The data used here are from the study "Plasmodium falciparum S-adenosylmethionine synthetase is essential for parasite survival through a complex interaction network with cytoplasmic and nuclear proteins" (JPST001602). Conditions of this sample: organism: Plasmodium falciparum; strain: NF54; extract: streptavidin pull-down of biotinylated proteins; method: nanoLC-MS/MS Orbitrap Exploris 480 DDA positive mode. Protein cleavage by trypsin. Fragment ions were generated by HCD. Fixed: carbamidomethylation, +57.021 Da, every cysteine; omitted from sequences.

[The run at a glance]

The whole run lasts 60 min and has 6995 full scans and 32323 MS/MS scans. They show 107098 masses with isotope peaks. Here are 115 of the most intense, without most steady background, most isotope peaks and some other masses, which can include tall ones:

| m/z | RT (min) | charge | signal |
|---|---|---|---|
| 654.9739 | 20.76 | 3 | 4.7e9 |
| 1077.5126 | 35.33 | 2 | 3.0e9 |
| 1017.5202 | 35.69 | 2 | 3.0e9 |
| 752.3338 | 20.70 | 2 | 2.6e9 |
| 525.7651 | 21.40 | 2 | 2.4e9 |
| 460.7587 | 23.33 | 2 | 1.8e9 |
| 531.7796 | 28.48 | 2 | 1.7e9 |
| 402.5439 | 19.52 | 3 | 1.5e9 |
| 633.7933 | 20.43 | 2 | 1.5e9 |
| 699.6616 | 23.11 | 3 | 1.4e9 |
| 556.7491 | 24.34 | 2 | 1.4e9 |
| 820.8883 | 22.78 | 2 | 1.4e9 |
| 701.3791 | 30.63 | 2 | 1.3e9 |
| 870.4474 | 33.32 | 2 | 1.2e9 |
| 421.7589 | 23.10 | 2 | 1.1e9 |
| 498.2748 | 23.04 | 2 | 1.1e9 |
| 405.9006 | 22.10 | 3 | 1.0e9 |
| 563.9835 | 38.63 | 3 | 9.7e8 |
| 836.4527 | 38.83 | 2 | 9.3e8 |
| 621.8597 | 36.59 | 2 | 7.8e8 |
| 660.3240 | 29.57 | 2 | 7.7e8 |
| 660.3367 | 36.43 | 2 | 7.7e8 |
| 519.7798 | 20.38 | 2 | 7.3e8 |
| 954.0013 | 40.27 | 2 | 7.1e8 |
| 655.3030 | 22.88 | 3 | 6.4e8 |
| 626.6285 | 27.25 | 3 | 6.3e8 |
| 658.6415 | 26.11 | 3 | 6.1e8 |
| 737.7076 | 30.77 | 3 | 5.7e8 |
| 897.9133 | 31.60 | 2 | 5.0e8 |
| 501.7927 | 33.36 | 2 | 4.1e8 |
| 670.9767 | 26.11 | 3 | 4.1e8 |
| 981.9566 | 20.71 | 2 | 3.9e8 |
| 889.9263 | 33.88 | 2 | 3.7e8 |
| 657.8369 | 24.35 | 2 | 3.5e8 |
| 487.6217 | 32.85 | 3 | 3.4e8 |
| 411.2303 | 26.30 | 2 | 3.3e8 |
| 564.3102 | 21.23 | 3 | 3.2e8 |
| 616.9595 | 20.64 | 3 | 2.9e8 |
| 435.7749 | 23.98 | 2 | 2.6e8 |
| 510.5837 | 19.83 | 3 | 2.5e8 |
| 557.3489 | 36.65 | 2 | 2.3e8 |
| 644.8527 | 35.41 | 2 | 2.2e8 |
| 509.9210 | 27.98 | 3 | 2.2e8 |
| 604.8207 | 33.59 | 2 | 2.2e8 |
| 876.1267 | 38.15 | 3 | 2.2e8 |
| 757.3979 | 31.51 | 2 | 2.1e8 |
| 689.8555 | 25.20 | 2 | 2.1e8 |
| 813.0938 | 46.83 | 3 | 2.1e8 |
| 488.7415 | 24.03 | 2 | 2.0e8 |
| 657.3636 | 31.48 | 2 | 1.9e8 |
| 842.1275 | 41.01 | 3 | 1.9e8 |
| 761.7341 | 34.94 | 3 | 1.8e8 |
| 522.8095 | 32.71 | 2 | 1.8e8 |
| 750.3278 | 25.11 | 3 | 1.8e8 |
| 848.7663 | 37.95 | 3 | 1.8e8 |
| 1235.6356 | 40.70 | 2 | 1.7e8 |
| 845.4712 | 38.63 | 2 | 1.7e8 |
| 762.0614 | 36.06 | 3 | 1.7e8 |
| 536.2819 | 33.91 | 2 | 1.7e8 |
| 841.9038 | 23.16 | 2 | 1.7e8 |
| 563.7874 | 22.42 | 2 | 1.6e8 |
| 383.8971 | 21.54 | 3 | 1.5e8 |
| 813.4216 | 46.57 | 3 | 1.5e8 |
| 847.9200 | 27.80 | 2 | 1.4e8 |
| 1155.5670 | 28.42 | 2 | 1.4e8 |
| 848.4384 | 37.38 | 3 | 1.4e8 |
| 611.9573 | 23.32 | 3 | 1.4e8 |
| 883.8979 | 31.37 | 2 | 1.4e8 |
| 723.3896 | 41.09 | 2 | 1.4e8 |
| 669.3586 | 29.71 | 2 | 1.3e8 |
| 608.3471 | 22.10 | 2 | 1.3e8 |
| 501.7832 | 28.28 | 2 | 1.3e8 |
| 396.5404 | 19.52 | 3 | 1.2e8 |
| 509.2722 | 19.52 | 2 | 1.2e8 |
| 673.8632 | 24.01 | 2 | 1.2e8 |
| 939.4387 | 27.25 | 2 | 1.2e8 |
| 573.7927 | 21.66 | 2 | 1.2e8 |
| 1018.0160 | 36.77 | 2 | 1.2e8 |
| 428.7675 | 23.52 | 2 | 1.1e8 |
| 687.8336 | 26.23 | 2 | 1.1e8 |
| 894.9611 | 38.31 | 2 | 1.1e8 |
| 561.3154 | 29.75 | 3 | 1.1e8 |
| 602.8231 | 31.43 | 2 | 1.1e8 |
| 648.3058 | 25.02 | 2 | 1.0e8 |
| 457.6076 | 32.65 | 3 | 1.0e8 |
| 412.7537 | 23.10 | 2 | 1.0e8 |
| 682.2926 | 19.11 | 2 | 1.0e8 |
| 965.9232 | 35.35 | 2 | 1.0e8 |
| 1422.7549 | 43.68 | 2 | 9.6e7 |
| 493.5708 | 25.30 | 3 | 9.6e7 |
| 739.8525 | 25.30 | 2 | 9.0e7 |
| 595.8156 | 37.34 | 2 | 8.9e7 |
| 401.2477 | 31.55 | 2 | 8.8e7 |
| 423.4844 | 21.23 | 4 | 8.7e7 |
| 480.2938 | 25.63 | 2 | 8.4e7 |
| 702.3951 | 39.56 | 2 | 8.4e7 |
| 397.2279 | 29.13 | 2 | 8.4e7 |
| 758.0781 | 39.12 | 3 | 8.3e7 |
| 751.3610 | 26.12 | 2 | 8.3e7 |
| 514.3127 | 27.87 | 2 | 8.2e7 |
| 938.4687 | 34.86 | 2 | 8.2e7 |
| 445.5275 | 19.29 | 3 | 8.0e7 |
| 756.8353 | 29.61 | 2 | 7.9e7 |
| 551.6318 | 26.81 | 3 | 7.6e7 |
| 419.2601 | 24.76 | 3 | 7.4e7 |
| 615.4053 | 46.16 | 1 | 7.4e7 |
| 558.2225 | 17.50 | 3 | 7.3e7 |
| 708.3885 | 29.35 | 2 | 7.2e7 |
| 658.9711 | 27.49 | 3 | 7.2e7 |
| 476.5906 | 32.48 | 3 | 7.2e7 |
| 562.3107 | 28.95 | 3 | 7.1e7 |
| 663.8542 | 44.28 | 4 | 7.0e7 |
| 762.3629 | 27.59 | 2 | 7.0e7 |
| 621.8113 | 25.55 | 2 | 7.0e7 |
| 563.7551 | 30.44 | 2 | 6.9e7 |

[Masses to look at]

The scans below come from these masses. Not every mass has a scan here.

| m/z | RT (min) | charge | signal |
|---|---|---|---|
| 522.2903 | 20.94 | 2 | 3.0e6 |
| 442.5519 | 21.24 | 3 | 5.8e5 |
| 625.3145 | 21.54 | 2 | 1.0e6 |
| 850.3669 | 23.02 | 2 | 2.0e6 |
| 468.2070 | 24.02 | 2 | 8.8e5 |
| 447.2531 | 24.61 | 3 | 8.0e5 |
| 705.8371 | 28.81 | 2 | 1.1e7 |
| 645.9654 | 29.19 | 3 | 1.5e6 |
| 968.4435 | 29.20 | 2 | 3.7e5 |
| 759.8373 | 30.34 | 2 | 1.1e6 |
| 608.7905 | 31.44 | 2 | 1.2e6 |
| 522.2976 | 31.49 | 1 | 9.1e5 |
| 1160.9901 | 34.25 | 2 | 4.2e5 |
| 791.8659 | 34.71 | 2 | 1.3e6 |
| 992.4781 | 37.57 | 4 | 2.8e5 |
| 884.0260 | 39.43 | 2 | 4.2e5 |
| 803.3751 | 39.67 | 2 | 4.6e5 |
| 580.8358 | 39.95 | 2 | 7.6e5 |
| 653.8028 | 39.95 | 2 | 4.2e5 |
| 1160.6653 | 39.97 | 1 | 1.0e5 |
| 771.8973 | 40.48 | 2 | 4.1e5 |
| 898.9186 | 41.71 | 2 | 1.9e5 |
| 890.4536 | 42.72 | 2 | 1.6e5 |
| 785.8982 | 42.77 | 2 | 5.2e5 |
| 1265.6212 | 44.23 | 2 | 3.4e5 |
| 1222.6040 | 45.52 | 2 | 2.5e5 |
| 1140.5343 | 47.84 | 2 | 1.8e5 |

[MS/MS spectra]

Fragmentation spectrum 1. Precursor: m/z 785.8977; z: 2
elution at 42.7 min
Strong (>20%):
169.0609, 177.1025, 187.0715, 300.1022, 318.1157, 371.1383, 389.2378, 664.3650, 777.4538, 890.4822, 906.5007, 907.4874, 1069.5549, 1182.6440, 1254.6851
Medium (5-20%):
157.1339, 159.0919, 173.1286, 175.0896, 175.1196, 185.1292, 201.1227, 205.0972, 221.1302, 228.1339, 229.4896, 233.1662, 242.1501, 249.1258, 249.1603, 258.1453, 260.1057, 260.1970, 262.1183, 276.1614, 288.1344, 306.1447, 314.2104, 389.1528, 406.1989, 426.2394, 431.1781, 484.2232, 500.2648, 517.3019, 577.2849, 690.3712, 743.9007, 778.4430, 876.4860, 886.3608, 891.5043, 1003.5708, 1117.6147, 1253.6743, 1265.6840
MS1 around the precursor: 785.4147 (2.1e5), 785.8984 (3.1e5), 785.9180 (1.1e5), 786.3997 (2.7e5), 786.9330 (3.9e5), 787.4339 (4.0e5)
Proposed peptides:
1) EGMALYELFQLEK (0.99)
Annotation: 389.2378 is y3; 517.3019 is y4; 664.3650 is y5; 777.4538 is y6; 906.5007 is y7; 1069.5549 is y8; 1182.6440 is y9; 1253.6743 is y10; 187.0715 is b2; 318.1157 is b3; 389.1528 is b4; 258.1453 is y2-H2O; 500.2648 is y4-NH3; 169.0609 is b2-H2O; 300.1022 is b3-H2O; 371.1383 is b4-H2O; 484.2232 is b5-H2O; 157.1339 is int AL-CO; 185.1292 is int AL; 242.1501 is int QL; 260.1057 is int GMA; 406.1989 is int LYE; 1254.6851 is y10 M+1
Looks chimeric with: GFTFNISLLSDDIK (2+, m/z 785.42): 205.0972 is b2; 260.1970 is y2; 306.1447 is b3; 577.2849 is y5; 690.3712 is y6; 890.4822 is y8; 1003.5708 is y9; 1117.6147 is y10

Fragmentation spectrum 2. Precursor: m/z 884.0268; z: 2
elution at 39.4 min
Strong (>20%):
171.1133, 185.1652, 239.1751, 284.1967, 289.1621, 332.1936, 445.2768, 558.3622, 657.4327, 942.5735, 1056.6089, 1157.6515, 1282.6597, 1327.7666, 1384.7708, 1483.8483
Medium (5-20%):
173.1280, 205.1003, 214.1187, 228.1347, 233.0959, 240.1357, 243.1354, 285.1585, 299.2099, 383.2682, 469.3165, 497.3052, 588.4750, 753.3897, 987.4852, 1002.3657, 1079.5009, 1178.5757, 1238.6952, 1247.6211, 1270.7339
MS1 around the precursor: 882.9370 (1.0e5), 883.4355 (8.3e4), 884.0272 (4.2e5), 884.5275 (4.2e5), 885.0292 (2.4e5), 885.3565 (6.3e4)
Proposed peptides:
1) GIIVGGLTNGDIVLLNAK (0.99)
Annotation: 332.1936 is y3; 445.2768 is y4; 558.3622 is y5; 657.4327 is y6; 942.5735 is y9; 1056.6089 is y10; 1157.6515 is y11; 1270.7339 is y12; 1327.7666 is y13; 1384.7708 is y14; 1483.8483 is y15; 171.1133 is b2; 284.1967 is b3; 383.2682 is b4; 497.3052 is b6; 469.3165 is a6; 214.1187 is int VGG; 228.1347 is int LN

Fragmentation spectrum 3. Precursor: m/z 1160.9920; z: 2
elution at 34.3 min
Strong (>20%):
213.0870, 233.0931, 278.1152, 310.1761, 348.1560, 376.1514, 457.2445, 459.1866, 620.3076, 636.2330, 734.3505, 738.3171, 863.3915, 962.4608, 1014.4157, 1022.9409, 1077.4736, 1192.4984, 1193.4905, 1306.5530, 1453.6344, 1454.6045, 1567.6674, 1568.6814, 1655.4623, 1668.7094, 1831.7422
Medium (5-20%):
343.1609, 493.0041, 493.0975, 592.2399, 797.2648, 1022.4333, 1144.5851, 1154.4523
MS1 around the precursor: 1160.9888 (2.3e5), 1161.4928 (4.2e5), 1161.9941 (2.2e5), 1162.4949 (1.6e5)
Proposed peptides:
1) YNPDYTNFNDDVENYFYK (0.99)
Annotation: 310.1761 is y2; 457.2445 is y3; 620.3076 is y4; 734.3505 is y5; 863.3915 is y6; 962.4608 is y7; 1306.5530 is y10; 1453.6344 is y11; 1567.6674 is y12; 1668.7094 is y13; 1022.4333 is y16^2+; 278.1152 is b2; 636.2330 is b5-NH3; 213.0870 is int PD; 343.1609 is int VEN; 376.1514 is int PDY; 1022.9409 is y16^2+ M+1; 1568.6814 is y12 M+1

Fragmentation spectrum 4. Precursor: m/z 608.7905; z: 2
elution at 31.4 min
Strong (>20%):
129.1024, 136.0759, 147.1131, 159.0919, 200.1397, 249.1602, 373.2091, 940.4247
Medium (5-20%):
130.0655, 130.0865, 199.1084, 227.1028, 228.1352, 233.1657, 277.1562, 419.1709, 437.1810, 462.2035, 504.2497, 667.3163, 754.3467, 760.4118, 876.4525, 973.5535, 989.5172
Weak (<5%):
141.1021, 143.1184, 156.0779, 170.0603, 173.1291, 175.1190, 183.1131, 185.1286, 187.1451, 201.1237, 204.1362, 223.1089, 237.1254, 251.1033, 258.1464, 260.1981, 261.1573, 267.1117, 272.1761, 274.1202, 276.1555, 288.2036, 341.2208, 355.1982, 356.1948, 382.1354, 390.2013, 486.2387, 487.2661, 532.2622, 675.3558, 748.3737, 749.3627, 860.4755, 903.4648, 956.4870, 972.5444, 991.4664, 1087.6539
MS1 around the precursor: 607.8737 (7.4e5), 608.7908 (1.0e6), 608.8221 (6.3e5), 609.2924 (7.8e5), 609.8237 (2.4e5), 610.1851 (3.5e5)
Proposed peptides:
1) YIWSYMPEK (0.99)
Annotation: 147.1131 is y1; 276.1555 is y2; 373.2091 is y3; 504.2497 is y4; 667.3163 is y5; 754.3467 is y6; 940.4247 is y7; 277.1562 is b2; 129.1024 is y1-H2O; 130.0865 is y1-NH3; 258.1464 is y2-H2O; 355.1982 is y3-H2O; 486.2387 is y4-H2O; 462.2035 is y7-NH3^2+; 532.2622 is b4-H2O; 249.1602 is a2; 199.1084 is int PE-CO; 223.1089 is int SY-CO; 227.1028 is int PE; 251.1033 is int SY; 274.1202 is int WS; 419.1709 is int WSY-H2O; 437.1810 is int WSY; 136.0759 is immonium Y; 159.0919 is immonium W
Looks chimeric with: NILQNMIENK (2+, m/z 608.82): 228.1352 is b2; 261.1573 is y2; 341.2208 is b3; 390.2013 is y3; 956.4870 is b8; 989.5172 is y8

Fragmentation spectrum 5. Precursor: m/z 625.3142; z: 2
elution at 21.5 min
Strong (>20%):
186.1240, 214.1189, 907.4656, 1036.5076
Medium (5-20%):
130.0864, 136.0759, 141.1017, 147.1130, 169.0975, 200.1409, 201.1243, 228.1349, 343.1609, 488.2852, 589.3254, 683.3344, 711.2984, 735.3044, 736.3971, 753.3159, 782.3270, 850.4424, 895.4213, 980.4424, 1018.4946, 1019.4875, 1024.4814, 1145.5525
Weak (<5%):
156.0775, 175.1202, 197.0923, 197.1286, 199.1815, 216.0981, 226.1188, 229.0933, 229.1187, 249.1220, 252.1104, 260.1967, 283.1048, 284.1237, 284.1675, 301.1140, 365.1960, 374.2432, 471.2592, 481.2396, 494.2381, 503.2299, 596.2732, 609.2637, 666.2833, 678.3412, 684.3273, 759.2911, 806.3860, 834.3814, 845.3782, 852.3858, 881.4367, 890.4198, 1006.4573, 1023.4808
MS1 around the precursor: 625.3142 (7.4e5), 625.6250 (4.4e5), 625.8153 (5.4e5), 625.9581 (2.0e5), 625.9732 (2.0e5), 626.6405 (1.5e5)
Proposed peptides:
1) NVEGNFTNNIK (0.99)
Annotation: 147.1130 is y1; 260.1967 is y2; 374.2432 is y3; 488.2852 is y4; 589.3254 is y5; 736.3971 is y6; 850.4424 is y7; 907.4656 is y8; 1036.5076 is y9; 214.1189 is b2; 343.1609 is b3; 130.0864 is y1-NH3; 471.2592 is y4-NH3; 1018.4946 is y9-H2O; 1019.4875 is y9-NH3; 197.0923 is b2-NH3; 186.1240 is a2; 200.1409 is int NI-CO; 201.1243 is int VE-CO; 216.0981 is int TN; 228.1349 is int NI; 229.0933 is int NN; 229.1187 is int VE; 249.1220 is int FT; 283.1048 is int EGN-H2O; 301.1140 is int EGN

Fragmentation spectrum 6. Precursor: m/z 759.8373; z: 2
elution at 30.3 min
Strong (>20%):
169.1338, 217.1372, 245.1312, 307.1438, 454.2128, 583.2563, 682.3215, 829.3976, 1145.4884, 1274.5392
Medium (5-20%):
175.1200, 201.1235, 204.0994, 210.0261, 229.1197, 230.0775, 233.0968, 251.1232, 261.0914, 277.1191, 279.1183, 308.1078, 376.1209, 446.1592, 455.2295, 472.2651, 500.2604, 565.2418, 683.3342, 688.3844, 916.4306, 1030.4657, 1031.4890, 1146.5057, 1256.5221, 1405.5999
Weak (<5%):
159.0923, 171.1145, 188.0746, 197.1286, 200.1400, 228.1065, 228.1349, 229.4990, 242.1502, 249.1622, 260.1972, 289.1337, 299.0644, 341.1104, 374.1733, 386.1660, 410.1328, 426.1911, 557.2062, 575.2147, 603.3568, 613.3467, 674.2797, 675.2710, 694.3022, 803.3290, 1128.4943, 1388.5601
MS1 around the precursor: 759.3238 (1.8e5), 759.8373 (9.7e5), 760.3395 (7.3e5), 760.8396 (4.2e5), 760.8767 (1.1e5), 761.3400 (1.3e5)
Proposed peptides:
1) LMEDNSFVEFCK (0.99)
Annotation: 307.1438 is y2; 454.2128 is y3; 583.2563 is y4; 682.3215 is y5; 829.3976 is y6; 916.4306 is y7; 1030.4657 is y8; 1145.4884 is y9; 1274.5392 is y10; 1405.5999 is y11; 245.1312 is b2; 374.1733 is b3; 289.1337 is y2-H2O; 565.2418 is y4-H2O; 1256.5221 is y10-H2O; 1388.5601 is y11-NH3; 217.1372 is a2; 201.1235 is int VE-CO; 229.1197 is int VE; 230.0775 is int DN; 233.0968 is int ME-CO; 261.0914 is int ME; 277.1191 is int EF; 308.1078 is int FC; 376.1209 is int MED

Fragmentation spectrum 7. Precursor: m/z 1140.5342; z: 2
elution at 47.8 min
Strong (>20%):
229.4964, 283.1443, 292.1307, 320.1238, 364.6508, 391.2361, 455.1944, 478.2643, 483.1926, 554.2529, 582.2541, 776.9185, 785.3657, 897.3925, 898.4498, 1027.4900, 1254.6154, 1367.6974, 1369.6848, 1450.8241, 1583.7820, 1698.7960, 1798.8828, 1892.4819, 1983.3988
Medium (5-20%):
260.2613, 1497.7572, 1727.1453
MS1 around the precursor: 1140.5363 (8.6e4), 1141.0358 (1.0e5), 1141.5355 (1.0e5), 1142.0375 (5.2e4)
Proposed peptides:
1) N[Deamidated]GFYVDSELLNELCFSPFK (0.95)
Annotation: 391.2361 is y3; 478.2643 is y4; 785.3657 is y6; 898.4498 is y7; 1027.4900 is y8; 1254.6154 is y10; 1367.6974 is y11; 1583.7820 is y13; 1698.7960 is y14; 320.1238 is b3; 483.1926 is b4; 582.2541 is b5; 292.1307 is a3; 455.1944 is a4

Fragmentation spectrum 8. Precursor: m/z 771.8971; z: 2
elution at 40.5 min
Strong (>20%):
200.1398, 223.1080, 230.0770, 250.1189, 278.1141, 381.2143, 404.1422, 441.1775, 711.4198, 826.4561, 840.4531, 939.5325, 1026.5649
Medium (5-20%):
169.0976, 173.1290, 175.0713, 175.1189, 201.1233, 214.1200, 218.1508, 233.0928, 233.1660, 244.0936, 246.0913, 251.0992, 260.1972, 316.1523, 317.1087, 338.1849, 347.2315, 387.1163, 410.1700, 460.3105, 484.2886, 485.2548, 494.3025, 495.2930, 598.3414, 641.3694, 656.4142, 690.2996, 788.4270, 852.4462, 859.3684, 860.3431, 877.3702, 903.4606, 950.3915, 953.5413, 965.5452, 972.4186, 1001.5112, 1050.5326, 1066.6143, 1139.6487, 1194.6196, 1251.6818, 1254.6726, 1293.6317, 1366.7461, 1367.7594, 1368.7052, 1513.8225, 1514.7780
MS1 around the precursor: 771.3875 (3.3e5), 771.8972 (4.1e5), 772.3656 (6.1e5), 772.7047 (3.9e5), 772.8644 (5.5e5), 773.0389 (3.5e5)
Proposed peptides:
1) SSNDISLDLLFYR (0.99)
Annotation: 175.1189 is y1; 338.1849 is y2; 485.2548 is y3; 598.3414 is y4; 711.4198 is y5; 826.4561 is y6; 939.5325 is y7; 1026.5649 is y8; 1139.6487 is y9; 1254.6726 is y10; 1368.7052 is y11; 175.0713 is b2; 404.1422 is b4; 387.1163 is b4-NH3; 316.1523 is int DIS; 317.1087 is int SND
Looks chimeric with: NYYMNLFDGQLIENIHSIK (3+, m/z 771.39): 260.1972 is y2; 278.1141 is b2; 347.2315 is y3; 441.1775 is b3; 484.2886 is y4; 953.5413 is y8

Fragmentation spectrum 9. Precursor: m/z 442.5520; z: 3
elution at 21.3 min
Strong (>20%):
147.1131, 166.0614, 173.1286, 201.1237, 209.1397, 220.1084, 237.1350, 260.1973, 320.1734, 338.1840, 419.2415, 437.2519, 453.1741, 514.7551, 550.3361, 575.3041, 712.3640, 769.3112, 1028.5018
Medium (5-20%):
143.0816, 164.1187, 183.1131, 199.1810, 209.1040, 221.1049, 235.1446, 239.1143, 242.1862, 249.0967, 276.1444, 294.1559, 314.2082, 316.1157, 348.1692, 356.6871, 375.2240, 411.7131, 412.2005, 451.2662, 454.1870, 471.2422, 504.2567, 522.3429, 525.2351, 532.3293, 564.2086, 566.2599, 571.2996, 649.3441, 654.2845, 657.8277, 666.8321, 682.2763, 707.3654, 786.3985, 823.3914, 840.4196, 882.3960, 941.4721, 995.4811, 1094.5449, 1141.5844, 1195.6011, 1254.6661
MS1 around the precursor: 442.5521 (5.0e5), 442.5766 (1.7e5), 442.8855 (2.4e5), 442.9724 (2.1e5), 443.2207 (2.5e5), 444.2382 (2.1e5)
Proposed peptides:
1) VYNYHNFNVR (0.50)
Annotation: 649.3441 is y5; 786.3985 is y6; 235.1446 is a2

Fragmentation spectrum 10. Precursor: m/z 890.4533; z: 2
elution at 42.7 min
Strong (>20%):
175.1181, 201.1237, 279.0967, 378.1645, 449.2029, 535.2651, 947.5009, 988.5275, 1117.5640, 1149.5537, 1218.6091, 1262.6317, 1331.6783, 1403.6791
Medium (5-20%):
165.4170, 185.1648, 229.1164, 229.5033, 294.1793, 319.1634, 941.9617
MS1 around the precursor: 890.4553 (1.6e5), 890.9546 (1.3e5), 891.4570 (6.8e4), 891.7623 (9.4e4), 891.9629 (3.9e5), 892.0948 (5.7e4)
Proposed peptides:
1) YDVAITEDELEELLK (0.99)
Annotation: 988.5275 is y8; 1117.5640 is y9; 1218.6091 is y10; 1331.6783 is y11; 279.0967 is b2; 378.1645 is b3; 449.2029 is b4

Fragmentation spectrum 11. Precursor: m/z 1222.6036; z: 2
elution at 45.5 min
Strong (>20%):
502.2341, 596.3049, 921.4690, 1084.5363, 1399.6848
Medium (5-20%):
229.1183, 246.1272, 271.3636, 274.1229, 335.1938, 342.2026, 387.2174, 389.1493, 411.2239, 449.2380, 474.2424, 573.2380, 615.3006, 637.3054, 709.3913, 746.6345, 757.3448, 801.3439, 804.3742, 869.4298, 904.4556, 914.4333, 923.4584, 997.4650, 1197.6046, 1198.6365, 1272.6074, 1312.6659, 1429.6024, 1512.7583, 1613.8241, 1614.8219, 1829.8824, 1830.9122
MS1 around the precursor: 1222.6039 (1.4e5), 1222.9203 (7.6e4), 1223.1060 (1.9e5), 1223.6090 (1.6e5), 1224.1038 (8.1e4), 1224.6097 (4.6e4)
Proposed peptides:
1) IDICLSETISDLYPDIFNTSK (0.99)
Annotation: 335.1938 is y3; 449.2380 is y4; 596.3049 is y5; 709.3913 is y6; 921.4690 is y8; 1084.5363 is y9; 1197.6046 is y10; 1399.6848 is y12; 1512.7583 is y13; 1613.8241 is y14; 1829.8824 is y16; 229.1183 is b2; 342.2026 is b3; 502.2341 is b4; 904.4556 is y8-NH3; 914.4333 is b8-H2O; 1830.9122 is b16-H2O; 474.2424 is a4; 246.1272 is int IC-CO; 274.1229 is int IC; 389.1493 is int DIC; 1614.8219 is y14 M+1

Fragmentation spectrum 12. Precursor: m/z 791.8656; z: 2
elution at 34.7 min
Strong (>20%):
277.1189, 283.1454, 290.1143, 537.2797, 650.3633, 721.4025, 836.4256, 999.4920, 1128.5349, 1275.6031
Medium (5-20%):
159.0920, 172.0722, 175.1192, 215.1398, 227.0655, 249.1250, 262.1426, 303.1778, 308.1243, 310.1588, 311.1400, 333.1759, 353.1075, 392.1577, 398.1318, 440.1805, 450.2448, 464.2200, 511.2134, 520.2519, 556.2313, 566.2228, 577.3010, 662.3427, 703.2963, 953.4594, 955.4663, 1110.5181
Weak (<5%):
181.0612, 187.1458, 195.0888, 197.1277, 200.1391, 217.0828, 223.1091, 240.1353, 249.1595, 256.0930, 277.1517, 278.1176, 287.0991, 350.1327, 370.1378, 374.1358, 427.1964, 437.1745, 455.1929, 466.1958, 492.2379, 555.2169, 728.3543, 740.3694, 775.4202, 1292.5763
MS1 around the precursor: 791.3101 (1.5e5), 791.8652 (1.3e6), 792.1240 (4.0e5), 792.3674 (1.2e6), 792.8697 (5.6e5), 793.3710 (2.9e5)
Proposed peptides:
1) GSYFEYDALSFGAR (0.99)
Annotation: 175.1192 is y1; 303.1778 is y3; 450.2448 is y4; 537.2797 is y5; 650.3633 is y6; 721.4025 is y7; 836.4256 is y8; 999.4920 is y9; 1128.5349 is y10; 1275.6031 is y11; 308.1243 is b3; 455.1929 is b4; 520.2519 is y5-NH3; 1110.5181 is y10-H2O; 290.1143 is b3-H2O; 566.2228 is b5-H2O; 427.1964 is a4; 249.1250 is int FE-CO; 277.1189 is int FE; 283.1454 is int YF-CO; 311.1400 is int YF; 350.1327 is int YDA; 440.1805 is int YFE

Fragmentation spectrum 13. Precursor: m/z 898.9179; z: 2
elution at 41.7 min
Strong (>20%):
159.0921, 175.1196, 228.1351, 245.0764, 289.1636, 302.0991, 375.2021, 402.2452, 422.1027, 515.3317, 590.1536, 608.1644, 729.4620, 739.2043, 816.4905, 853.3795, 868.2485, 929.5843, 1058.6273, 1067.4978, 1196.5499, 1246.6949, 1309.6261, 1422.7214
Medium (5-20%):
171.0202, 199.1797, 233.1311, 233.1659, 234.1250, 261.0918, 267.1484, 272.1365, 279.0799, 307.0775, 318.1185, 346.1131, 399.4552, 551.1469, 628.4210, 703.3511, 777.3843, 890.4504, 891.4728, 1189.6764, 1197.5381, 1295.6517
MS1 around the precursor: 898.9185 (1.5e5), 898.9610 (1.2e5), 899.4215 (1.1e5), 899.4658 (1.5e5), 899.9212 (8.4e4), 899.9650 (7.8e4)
Proposed peptides: unidentified

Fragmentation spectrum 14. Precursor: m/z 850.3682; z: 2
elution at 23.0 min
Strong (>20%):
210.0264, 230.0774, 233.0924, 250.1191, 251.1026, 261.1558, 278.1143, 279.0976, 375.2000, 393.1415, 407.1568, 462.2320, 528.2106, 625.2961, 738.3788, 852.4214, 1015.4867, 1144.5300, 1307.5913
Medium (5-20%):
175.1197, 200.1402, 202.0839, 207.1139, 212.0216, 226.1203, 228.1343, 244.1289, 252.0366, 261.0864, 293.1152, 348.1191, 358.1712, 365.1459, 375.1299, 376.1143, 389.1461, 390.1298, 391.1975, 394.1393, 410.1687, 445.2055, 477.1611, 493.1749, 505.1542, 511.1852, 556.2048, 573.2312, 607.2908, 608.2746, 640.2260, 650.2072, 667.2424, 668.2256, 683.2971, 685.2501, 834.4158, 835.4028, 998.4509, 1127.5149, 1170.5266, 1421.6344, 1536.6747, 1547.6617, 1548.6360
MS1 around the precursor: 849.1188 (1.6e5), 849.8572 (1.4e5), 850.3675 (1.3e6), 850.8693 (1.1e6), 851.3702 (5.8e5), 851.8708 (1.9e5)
Proposed peptides:
1) YDNYEYNIYSNNK (0.99)
Annotation: 261.1558 is y2; 375.2000 is y3; 462.2320 is y4; 625.2961 is y5; 738.3788 is y6; 852.4214 is y7; 1015.4867 is y8; 1144.5300 is y9; 1307.5913 is y10; 1421.6344 is y11; 1536.6747 is y12; 279.0976 is b2; 393.1415 is b3; 556.2048 is b4; 685.2501 is b5; 244.1289 is y2-NH3; 358.1712 is y3-NH3; 445.2055 is y4-NH3; 607.2908 is y5-H2O; 608.2746 is y5-NH3; 834.4158 is y7-H2O; 835.4028 is y7-NH3; 998.4509 is y8-NH3; 261.0864 is b2-H2O; 375.1299 is b3-H2O; 376.1143 is b3-NH3; 667.2424 is b5-H2O; 668.2256 is b5-NH3; 251.1026 is a2; 365.1459 is a3; 528.2106 is a4; 200.1402 is int NI-CO; 202.0839 is int SN; 228.1343 is int NI; 230.0774 is int DN; 250.1191 is int NY-CO; 278.1143 is int NY; 293.1152 is int YE; 389.1461 is int NYE-H2O; 391.1975 is int YNI; 407.1568 is int NYE

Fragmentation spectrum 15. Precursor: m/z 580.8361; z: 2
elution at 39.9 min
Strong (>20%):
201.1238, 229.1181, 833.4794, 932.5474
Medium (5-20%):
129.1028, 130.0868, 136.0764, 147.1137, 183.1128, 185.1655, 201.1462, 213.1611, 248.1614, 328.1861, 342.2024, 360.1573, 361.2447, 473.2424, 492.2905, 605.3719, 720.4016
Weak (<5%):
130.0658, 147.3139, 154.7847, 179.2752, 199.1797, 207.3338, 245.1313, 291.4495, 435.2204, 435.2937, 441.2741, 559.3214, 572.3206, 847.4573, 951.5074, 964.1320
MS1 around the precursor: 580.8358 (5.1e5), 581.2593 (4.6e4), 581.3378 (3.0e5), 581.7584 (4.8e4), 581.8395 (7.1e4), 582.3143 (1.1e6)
Proposed peptides:
1) DIVLDLMITK (0.99)
Annotation: 147.1137 is y1; 248.1614 is y2; 361.2447 is y3; 492.2905 is y4; 605.3719 is y5; 720.4016 is y6; 833.4794 is y7; 932.5474 is y8; 229.1181 is b2; 328.1861 is b3; 441.2741 is b4; 129.1028 is y1-H2O; 130.0868 is y1-NH3; 201.1238 is a2; 572.3206 is precursor-NH3^2+; 185.1655 is int IV-CO; 213.1611 is int IV; 245.1313 is int LM; 342.2024 is int LDL; 360.1573 is int DLM; 473.2424 is int LDLM

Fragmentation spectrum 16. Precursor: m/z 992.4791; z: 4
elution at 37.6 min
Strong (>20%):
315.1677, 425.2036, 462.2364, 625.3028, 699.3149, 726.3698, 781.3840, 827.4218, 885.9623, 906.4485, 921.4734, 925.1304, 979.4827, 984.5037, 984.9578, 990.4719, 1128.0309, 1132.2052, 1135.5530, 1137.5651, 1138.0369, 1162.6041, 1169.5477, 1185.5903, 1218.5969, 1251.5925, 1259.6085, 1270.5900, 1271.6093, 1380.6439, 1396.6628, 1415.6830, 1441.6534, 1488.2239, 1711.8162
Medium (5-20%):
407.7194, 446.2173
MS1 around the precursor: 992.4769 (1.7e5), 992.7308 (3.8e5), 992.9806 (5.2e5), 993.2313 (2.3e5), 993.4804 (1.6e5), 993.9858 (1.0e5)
Proposed peptides:
1) SVQFLEDSSPLSHPIRPESYVSMENFYTTTVYDK (0.90)
Annotation: 425.2036 is y3; 726.3698 is y6; 827.4218 is y7; 990.4719 is y8; 1137.5651 is y9; 1251.5925 is y10; 1380.6439 is y11; 1270.5900 is y21^2+; 315.1677 is b3; 462.2364 is b4; 1135.5530 is b20^2+; 1415.6830 is b25^2+; 1185.5903 is b11-H2O

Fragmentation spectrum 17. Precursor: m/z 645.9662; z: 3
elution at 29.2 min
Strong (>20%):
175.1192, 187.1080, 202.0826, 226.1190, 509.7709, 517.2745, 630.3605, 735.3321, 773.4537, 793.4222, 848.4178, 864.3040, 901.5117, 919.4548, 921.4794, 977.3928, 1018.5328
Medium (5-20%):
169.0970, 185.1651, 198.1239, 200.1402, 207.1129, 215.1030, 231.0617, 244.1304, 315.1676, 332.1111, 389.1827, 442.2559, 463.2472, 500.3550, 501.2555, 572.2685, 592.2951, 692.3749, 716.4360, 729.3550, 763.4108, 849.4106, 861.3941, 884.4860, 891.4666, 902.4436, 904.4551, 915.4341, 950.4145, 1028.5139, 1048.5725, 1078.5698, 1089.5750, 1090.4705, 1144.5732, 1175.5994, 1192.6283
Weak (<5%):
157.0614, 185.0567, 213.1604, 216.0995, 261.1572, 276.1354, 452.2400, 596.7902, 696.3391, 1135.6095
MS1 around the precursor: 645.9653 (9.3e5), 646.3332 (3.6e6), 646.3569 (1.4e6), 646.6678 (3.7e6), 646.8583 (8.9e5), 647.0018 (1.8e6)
Proposed peptides:
1) DVDDTSQFLWHETTNK (0.99)
Annotation: 261.1572 is y2; 463.2472 is y4; 592.2951 is y5; 729.3550 is y6; 915.4341 is y7; 1028.5139 is y8; 861.3941 is y14^2+; 215.1030 is b2; 244.1304 is y2-NH3; 187.1080 is a2
Looks chimeric with: KGEEQYLAPQYLNIDR (3+, m/z 646.33): 175.1192 is y1; 315.1676 is b3; 517.2745 is y4; 572.2685 is b5; 630.3605 is y5; 735.3321 is b6; 793.4222 is y6; 848.4178 is b7; 919.4548 is b8; 921.4794 is y7; 1018.5328 is y8; 1089.5750 is y9; 1144.5732 is b10

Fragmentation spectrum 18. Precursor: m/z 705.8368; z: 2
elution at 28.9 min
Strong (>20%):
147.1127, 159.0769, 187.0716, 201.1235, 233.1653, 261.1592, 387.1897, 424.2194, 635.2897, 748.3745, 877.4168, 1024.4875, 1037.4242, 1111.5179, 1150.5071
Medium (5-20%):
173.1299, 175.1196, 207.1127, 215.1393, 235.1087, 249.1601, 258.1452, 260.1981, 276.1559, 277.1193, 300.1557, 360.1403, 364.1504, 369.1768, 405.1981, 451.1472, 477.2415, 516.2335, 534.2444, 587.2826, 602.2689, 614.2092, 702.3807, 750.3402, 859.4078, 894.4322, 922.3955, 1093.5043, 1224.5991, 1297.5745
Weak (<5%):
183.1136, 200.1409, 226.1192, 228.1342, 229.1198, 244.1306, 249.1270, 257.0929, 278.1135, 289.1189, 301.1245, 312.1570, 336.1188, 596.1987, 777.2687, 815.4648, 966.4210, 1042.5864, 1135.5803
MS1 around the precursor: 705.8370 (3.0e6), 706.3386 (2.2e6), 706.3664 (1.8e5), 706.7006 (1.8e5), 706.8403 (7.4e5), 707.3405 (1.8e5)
Proposed peptides:
1) GEISFELTEEEK (0.99)
Annotation: 147.1127 is y1; 276.1559 is y2; 405.1981 is y3; 534.2444 is y4; 635.2897 is y5; 748.3745 is y6; 1024.4875 is y8; 1111.5179 is y9; 1224.5991 is y10; 187.0716 is b2; 300.1557 is b3; 387.1897 is b4; 258.1452 is y2-H2O; 516.2335 is y4-H2O; 1093.5043 is y9-H2O; 369.1768 is b4-H2O; 159.0769 is a2; 173.1299 is int IS-CO; 183.1136 is int IS-H2O; 201.1235 is int IS; 207.1127 is int SF-CO; 215.1393 is int LT; 235.1087 is int SF; 277.1193 is int FE; 360.1403 is int TEE; 364.1504 is int SFE

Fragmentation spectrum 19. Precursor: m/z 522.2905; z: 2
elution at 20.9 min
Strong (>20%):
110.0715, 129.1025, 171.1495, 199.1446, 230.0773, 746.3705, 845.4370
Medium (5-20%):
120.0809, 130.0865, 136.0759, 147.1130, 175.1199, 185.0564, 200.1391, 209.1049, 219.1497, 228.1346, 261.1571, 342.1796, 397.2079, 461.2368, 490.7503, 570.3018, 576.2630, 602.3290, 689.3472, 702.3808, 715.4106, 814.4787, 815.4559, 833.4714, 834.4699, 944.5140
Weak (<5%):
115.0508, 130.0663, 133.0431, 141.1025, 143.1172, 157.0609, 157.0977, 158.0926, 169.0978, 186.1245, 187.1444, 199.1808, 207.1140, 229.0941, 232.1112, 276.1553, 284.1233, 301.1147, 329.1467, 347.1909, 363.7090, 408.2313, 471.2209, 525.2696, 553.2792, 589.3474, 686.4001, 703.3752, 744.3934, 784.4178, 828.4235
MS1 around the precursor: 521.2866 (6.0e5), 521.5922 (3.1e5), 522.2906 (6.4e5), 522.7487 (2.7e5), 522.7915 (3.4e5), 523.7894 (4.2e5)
Proposed peptides:
1) VVVGIDNAEK (0.99)
Annotation: 147.1130 is y1; 276.1553 is y2; 347.1909 is y3; 461.2368 is y4; 576.2630 is y5; 689.3472 is y6; 746.3705 is y7; 845.4370 is y8; 944.5140 is y9; 199.1446 is b2; 129.1025 is y1-H2O; 130.0865 is y1-NH3; 171.1495 is a2; 157.0977 is int VG; 230.0773 is int DN; 301.1147 is int DNA

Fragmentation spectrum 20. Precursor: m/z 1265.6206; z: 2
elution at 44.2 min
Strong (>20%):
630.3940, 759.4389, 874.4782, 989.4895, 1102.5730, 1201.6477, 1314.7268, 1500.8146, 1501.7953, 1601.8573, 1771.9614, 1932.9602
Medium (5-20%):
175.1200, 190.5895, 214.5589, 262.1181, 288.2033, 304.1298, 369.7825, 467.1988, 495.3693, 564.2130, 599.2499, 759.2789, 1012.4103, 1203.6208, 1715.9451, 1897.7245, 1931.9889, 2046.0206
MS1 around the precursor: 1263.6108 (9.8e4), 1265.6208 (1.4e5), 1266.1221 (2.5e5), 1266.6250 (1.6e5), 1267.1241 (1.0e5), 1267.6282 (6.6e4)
Proposed peptides:
1) FSSYNCGITWLVLDDEGSVVLR (0.99)
Annotation: 175.1200 is y1; 288.2033 is y2; 630.3940 is y6; 759.4389 is y7; 989.4895 is y9; 1102.5730 is y10; 1201.6477 is y11; 1314.7268 is y12; 1500.8146 is y13; 1601.8573 is y14; 1771.9614 is y16; 1931.9889 is y17; 2046.0206 is y18; 599.2499 is b5; 759.2789 is b6; 304.1298 is b3-H2O; 467.1988 is b4-H2O; 1012.4103 is b9-H2O

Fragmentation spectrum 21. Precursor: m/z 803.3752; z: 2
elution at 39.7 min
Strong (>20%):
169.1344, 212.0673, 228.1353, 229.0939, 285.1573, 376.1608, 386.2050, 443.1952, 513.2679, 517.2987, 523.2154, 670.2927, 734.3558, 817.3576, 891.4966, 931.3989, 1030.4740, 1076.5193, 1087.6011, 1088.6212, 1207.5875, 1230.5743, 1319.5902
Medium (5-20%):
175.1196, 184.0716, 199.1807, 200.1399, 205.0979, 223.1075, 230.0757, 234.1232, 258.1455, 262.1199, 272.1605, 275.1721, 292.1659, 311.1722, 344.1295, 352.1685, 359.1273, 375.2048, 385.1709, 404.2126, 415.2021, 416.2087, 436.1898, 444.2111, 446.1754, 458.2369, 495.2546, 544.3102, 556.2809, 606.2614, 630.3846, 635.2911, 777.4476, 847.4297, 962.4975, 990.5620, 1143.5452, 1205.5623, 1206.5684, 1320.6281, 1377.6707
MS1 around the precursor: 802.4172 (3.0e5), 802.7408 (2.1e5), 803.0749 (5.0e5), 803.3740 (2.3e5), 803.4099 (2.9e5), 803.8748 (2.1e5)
Proposed peptides:
1) NNFSLVNFFSCEK (0.99)
Annotation: 436.1898 is y3; 523.2154 is y4; 670.2927 is y5; 817.3576 is y6; 931.3989 is y7; 1030.4740 is y8; 1143.5452 is y9; 1230.5743 is y10; 1377.6707 is y11; 229.0939 is b2; 376.1608 is b3; 258.1455 is y2-H2O; 212.0673 is b2-NH3; 446.1754 is b4-NH3

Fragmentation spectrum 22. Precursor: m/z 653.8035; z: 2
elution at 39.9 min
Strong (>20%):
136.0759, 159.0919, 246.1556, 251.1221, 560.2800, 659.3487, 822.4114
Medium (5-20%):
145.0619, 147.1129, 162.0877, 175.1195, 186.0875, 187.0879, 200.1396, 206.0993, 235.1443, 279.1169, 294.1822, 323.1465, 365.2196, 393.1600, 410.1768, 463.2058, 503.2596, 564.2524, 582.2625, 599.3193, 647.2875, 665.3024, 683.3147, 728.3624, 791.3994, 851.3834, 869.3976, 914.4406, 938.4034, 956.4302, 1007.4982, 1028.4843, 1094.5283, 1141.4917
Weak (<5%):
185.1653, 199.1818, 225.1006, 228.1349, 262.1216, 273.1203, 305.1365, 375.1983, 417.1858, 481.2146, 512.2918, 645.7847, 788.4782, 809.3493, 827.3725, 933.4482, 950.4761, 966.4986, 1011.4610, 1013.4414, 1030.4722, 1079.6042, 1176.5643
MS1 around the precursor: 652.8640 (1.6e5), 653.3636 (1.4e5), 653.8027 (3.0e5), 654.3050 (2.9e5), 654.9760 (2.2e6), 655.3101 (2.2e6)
Proposed peptides:
1) MFNWESFAFK (0.99)
Annotation: 147.1129 is y1; 294.1822 is y2; 365.2196 is y3; 512.2918 is y4; 599.3193 is y5; 728.3624 is y6; 914.4406 is y7; 1028.4843 is y8; 279.1169 is b2; 393.1600 is b3; 1011.4610 is y8-NH3; 251.1221 is a2; 159.0919 is immonium W

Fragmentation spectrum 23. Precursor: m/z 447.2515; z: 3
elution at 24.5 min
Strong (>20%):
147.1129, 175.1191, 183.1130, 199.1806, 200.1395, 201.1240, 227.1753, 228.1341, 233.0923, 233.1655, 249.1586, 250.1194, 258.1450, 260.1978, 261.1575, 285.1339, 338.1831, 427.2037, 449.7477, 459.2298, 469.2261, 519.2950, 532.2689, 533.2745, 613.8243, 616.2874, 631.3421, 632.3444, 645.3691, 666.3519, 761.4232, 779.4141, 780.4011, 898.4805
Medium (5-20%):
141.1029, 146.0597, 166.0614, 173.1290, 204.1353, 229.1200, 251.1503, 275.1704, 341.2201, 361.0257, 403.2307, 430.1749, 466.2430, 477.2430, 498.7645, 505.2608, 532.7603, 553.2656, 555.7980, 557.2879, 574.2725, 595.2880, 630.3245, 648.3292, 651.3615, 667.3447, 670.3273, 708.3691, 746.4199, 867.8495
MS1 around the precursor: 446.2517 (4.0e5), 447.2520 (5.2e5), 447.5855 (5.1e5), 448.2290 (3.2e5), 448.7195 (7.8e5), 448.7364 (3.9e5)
Proposed peptides:
1) ILSQHLEPFQK (0.99)
Annotation: 147.1129 is y1; 275.1704 is y2; 519.2950 is y4; 648.3292 is y5; 761.4232 is y6; 898.4805 is y7; 449.7477 is y7^2+; 557.2879 is y9^2+; 613.8243 is y10^2+; 227.1753 is b2; 258.1450 is y2-NH3; 630.3245 is y5-H2O; 505.2608 is y8-NH3^2+; 199.1806 is a2; 466.2430 is int LSQH; 477.2430 is int HLEP

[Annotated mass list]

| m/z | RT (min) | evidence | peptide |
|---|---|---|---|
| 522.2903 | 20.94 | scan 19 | VVVGIDNAEK |
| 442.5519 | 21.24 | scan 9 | VYNYHNFNVR (uncertain) |
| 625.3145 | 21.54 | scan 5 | NVEGNFTNNIK |
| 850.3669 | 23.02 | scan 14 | YDNYEYNIYSNNK |
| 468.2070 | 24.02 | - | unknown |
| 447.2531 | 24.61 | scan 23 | ILSQHLEPFQK |
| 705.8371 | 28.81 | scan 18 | GEISFELTEEEK |
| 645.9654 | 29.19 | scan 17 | DVDDTSQFLWHETTNK |
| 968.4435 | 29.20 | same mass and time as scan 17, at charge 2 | DVDDTSQFLWHETTNK |
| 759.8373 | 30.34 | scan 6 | LMEDNSFVEFCK |
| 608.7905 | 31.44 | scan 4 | YIWSYMPEK |
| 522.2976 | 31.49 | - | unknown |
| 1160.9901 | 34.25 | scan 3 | YNPDYTNFNDDVENYFYK |
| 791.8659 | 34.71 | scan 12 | GSYFEYDALSFGAR |
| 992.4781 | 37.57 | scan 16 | SVQFLEDSSPLSHPIRPESYVSMENFYTTTVYDK |
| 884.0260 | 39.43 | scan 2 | GIIVGGLTNGDIVLLNAK |
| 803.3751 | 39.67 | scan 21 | NNFSLVNFFSCEK |
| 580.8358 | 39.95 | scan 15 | DIVLDLMITK |
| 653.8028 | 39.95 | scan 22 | MFNWESFAFK |
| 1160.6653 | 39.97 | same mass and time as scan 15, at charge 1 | DIVLDLMITK |
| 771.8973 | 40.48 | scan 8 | SSNDISLDLLFYR |
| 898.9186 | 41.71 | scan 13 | unknown |
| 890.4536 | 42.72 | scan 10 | YDVAITEDELEELLK |
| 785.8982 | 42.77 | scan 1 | EGMALYELFQLEK |
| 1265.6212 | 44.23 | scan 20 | FSSYNCGITWLVLDDEGSVVLR |
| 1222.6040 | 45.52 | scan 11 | IDICLSETISDLYPDIFNTSK |
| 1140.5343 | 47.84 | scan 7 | N[Deamidated]GFYVDSELLNELCFSPFK |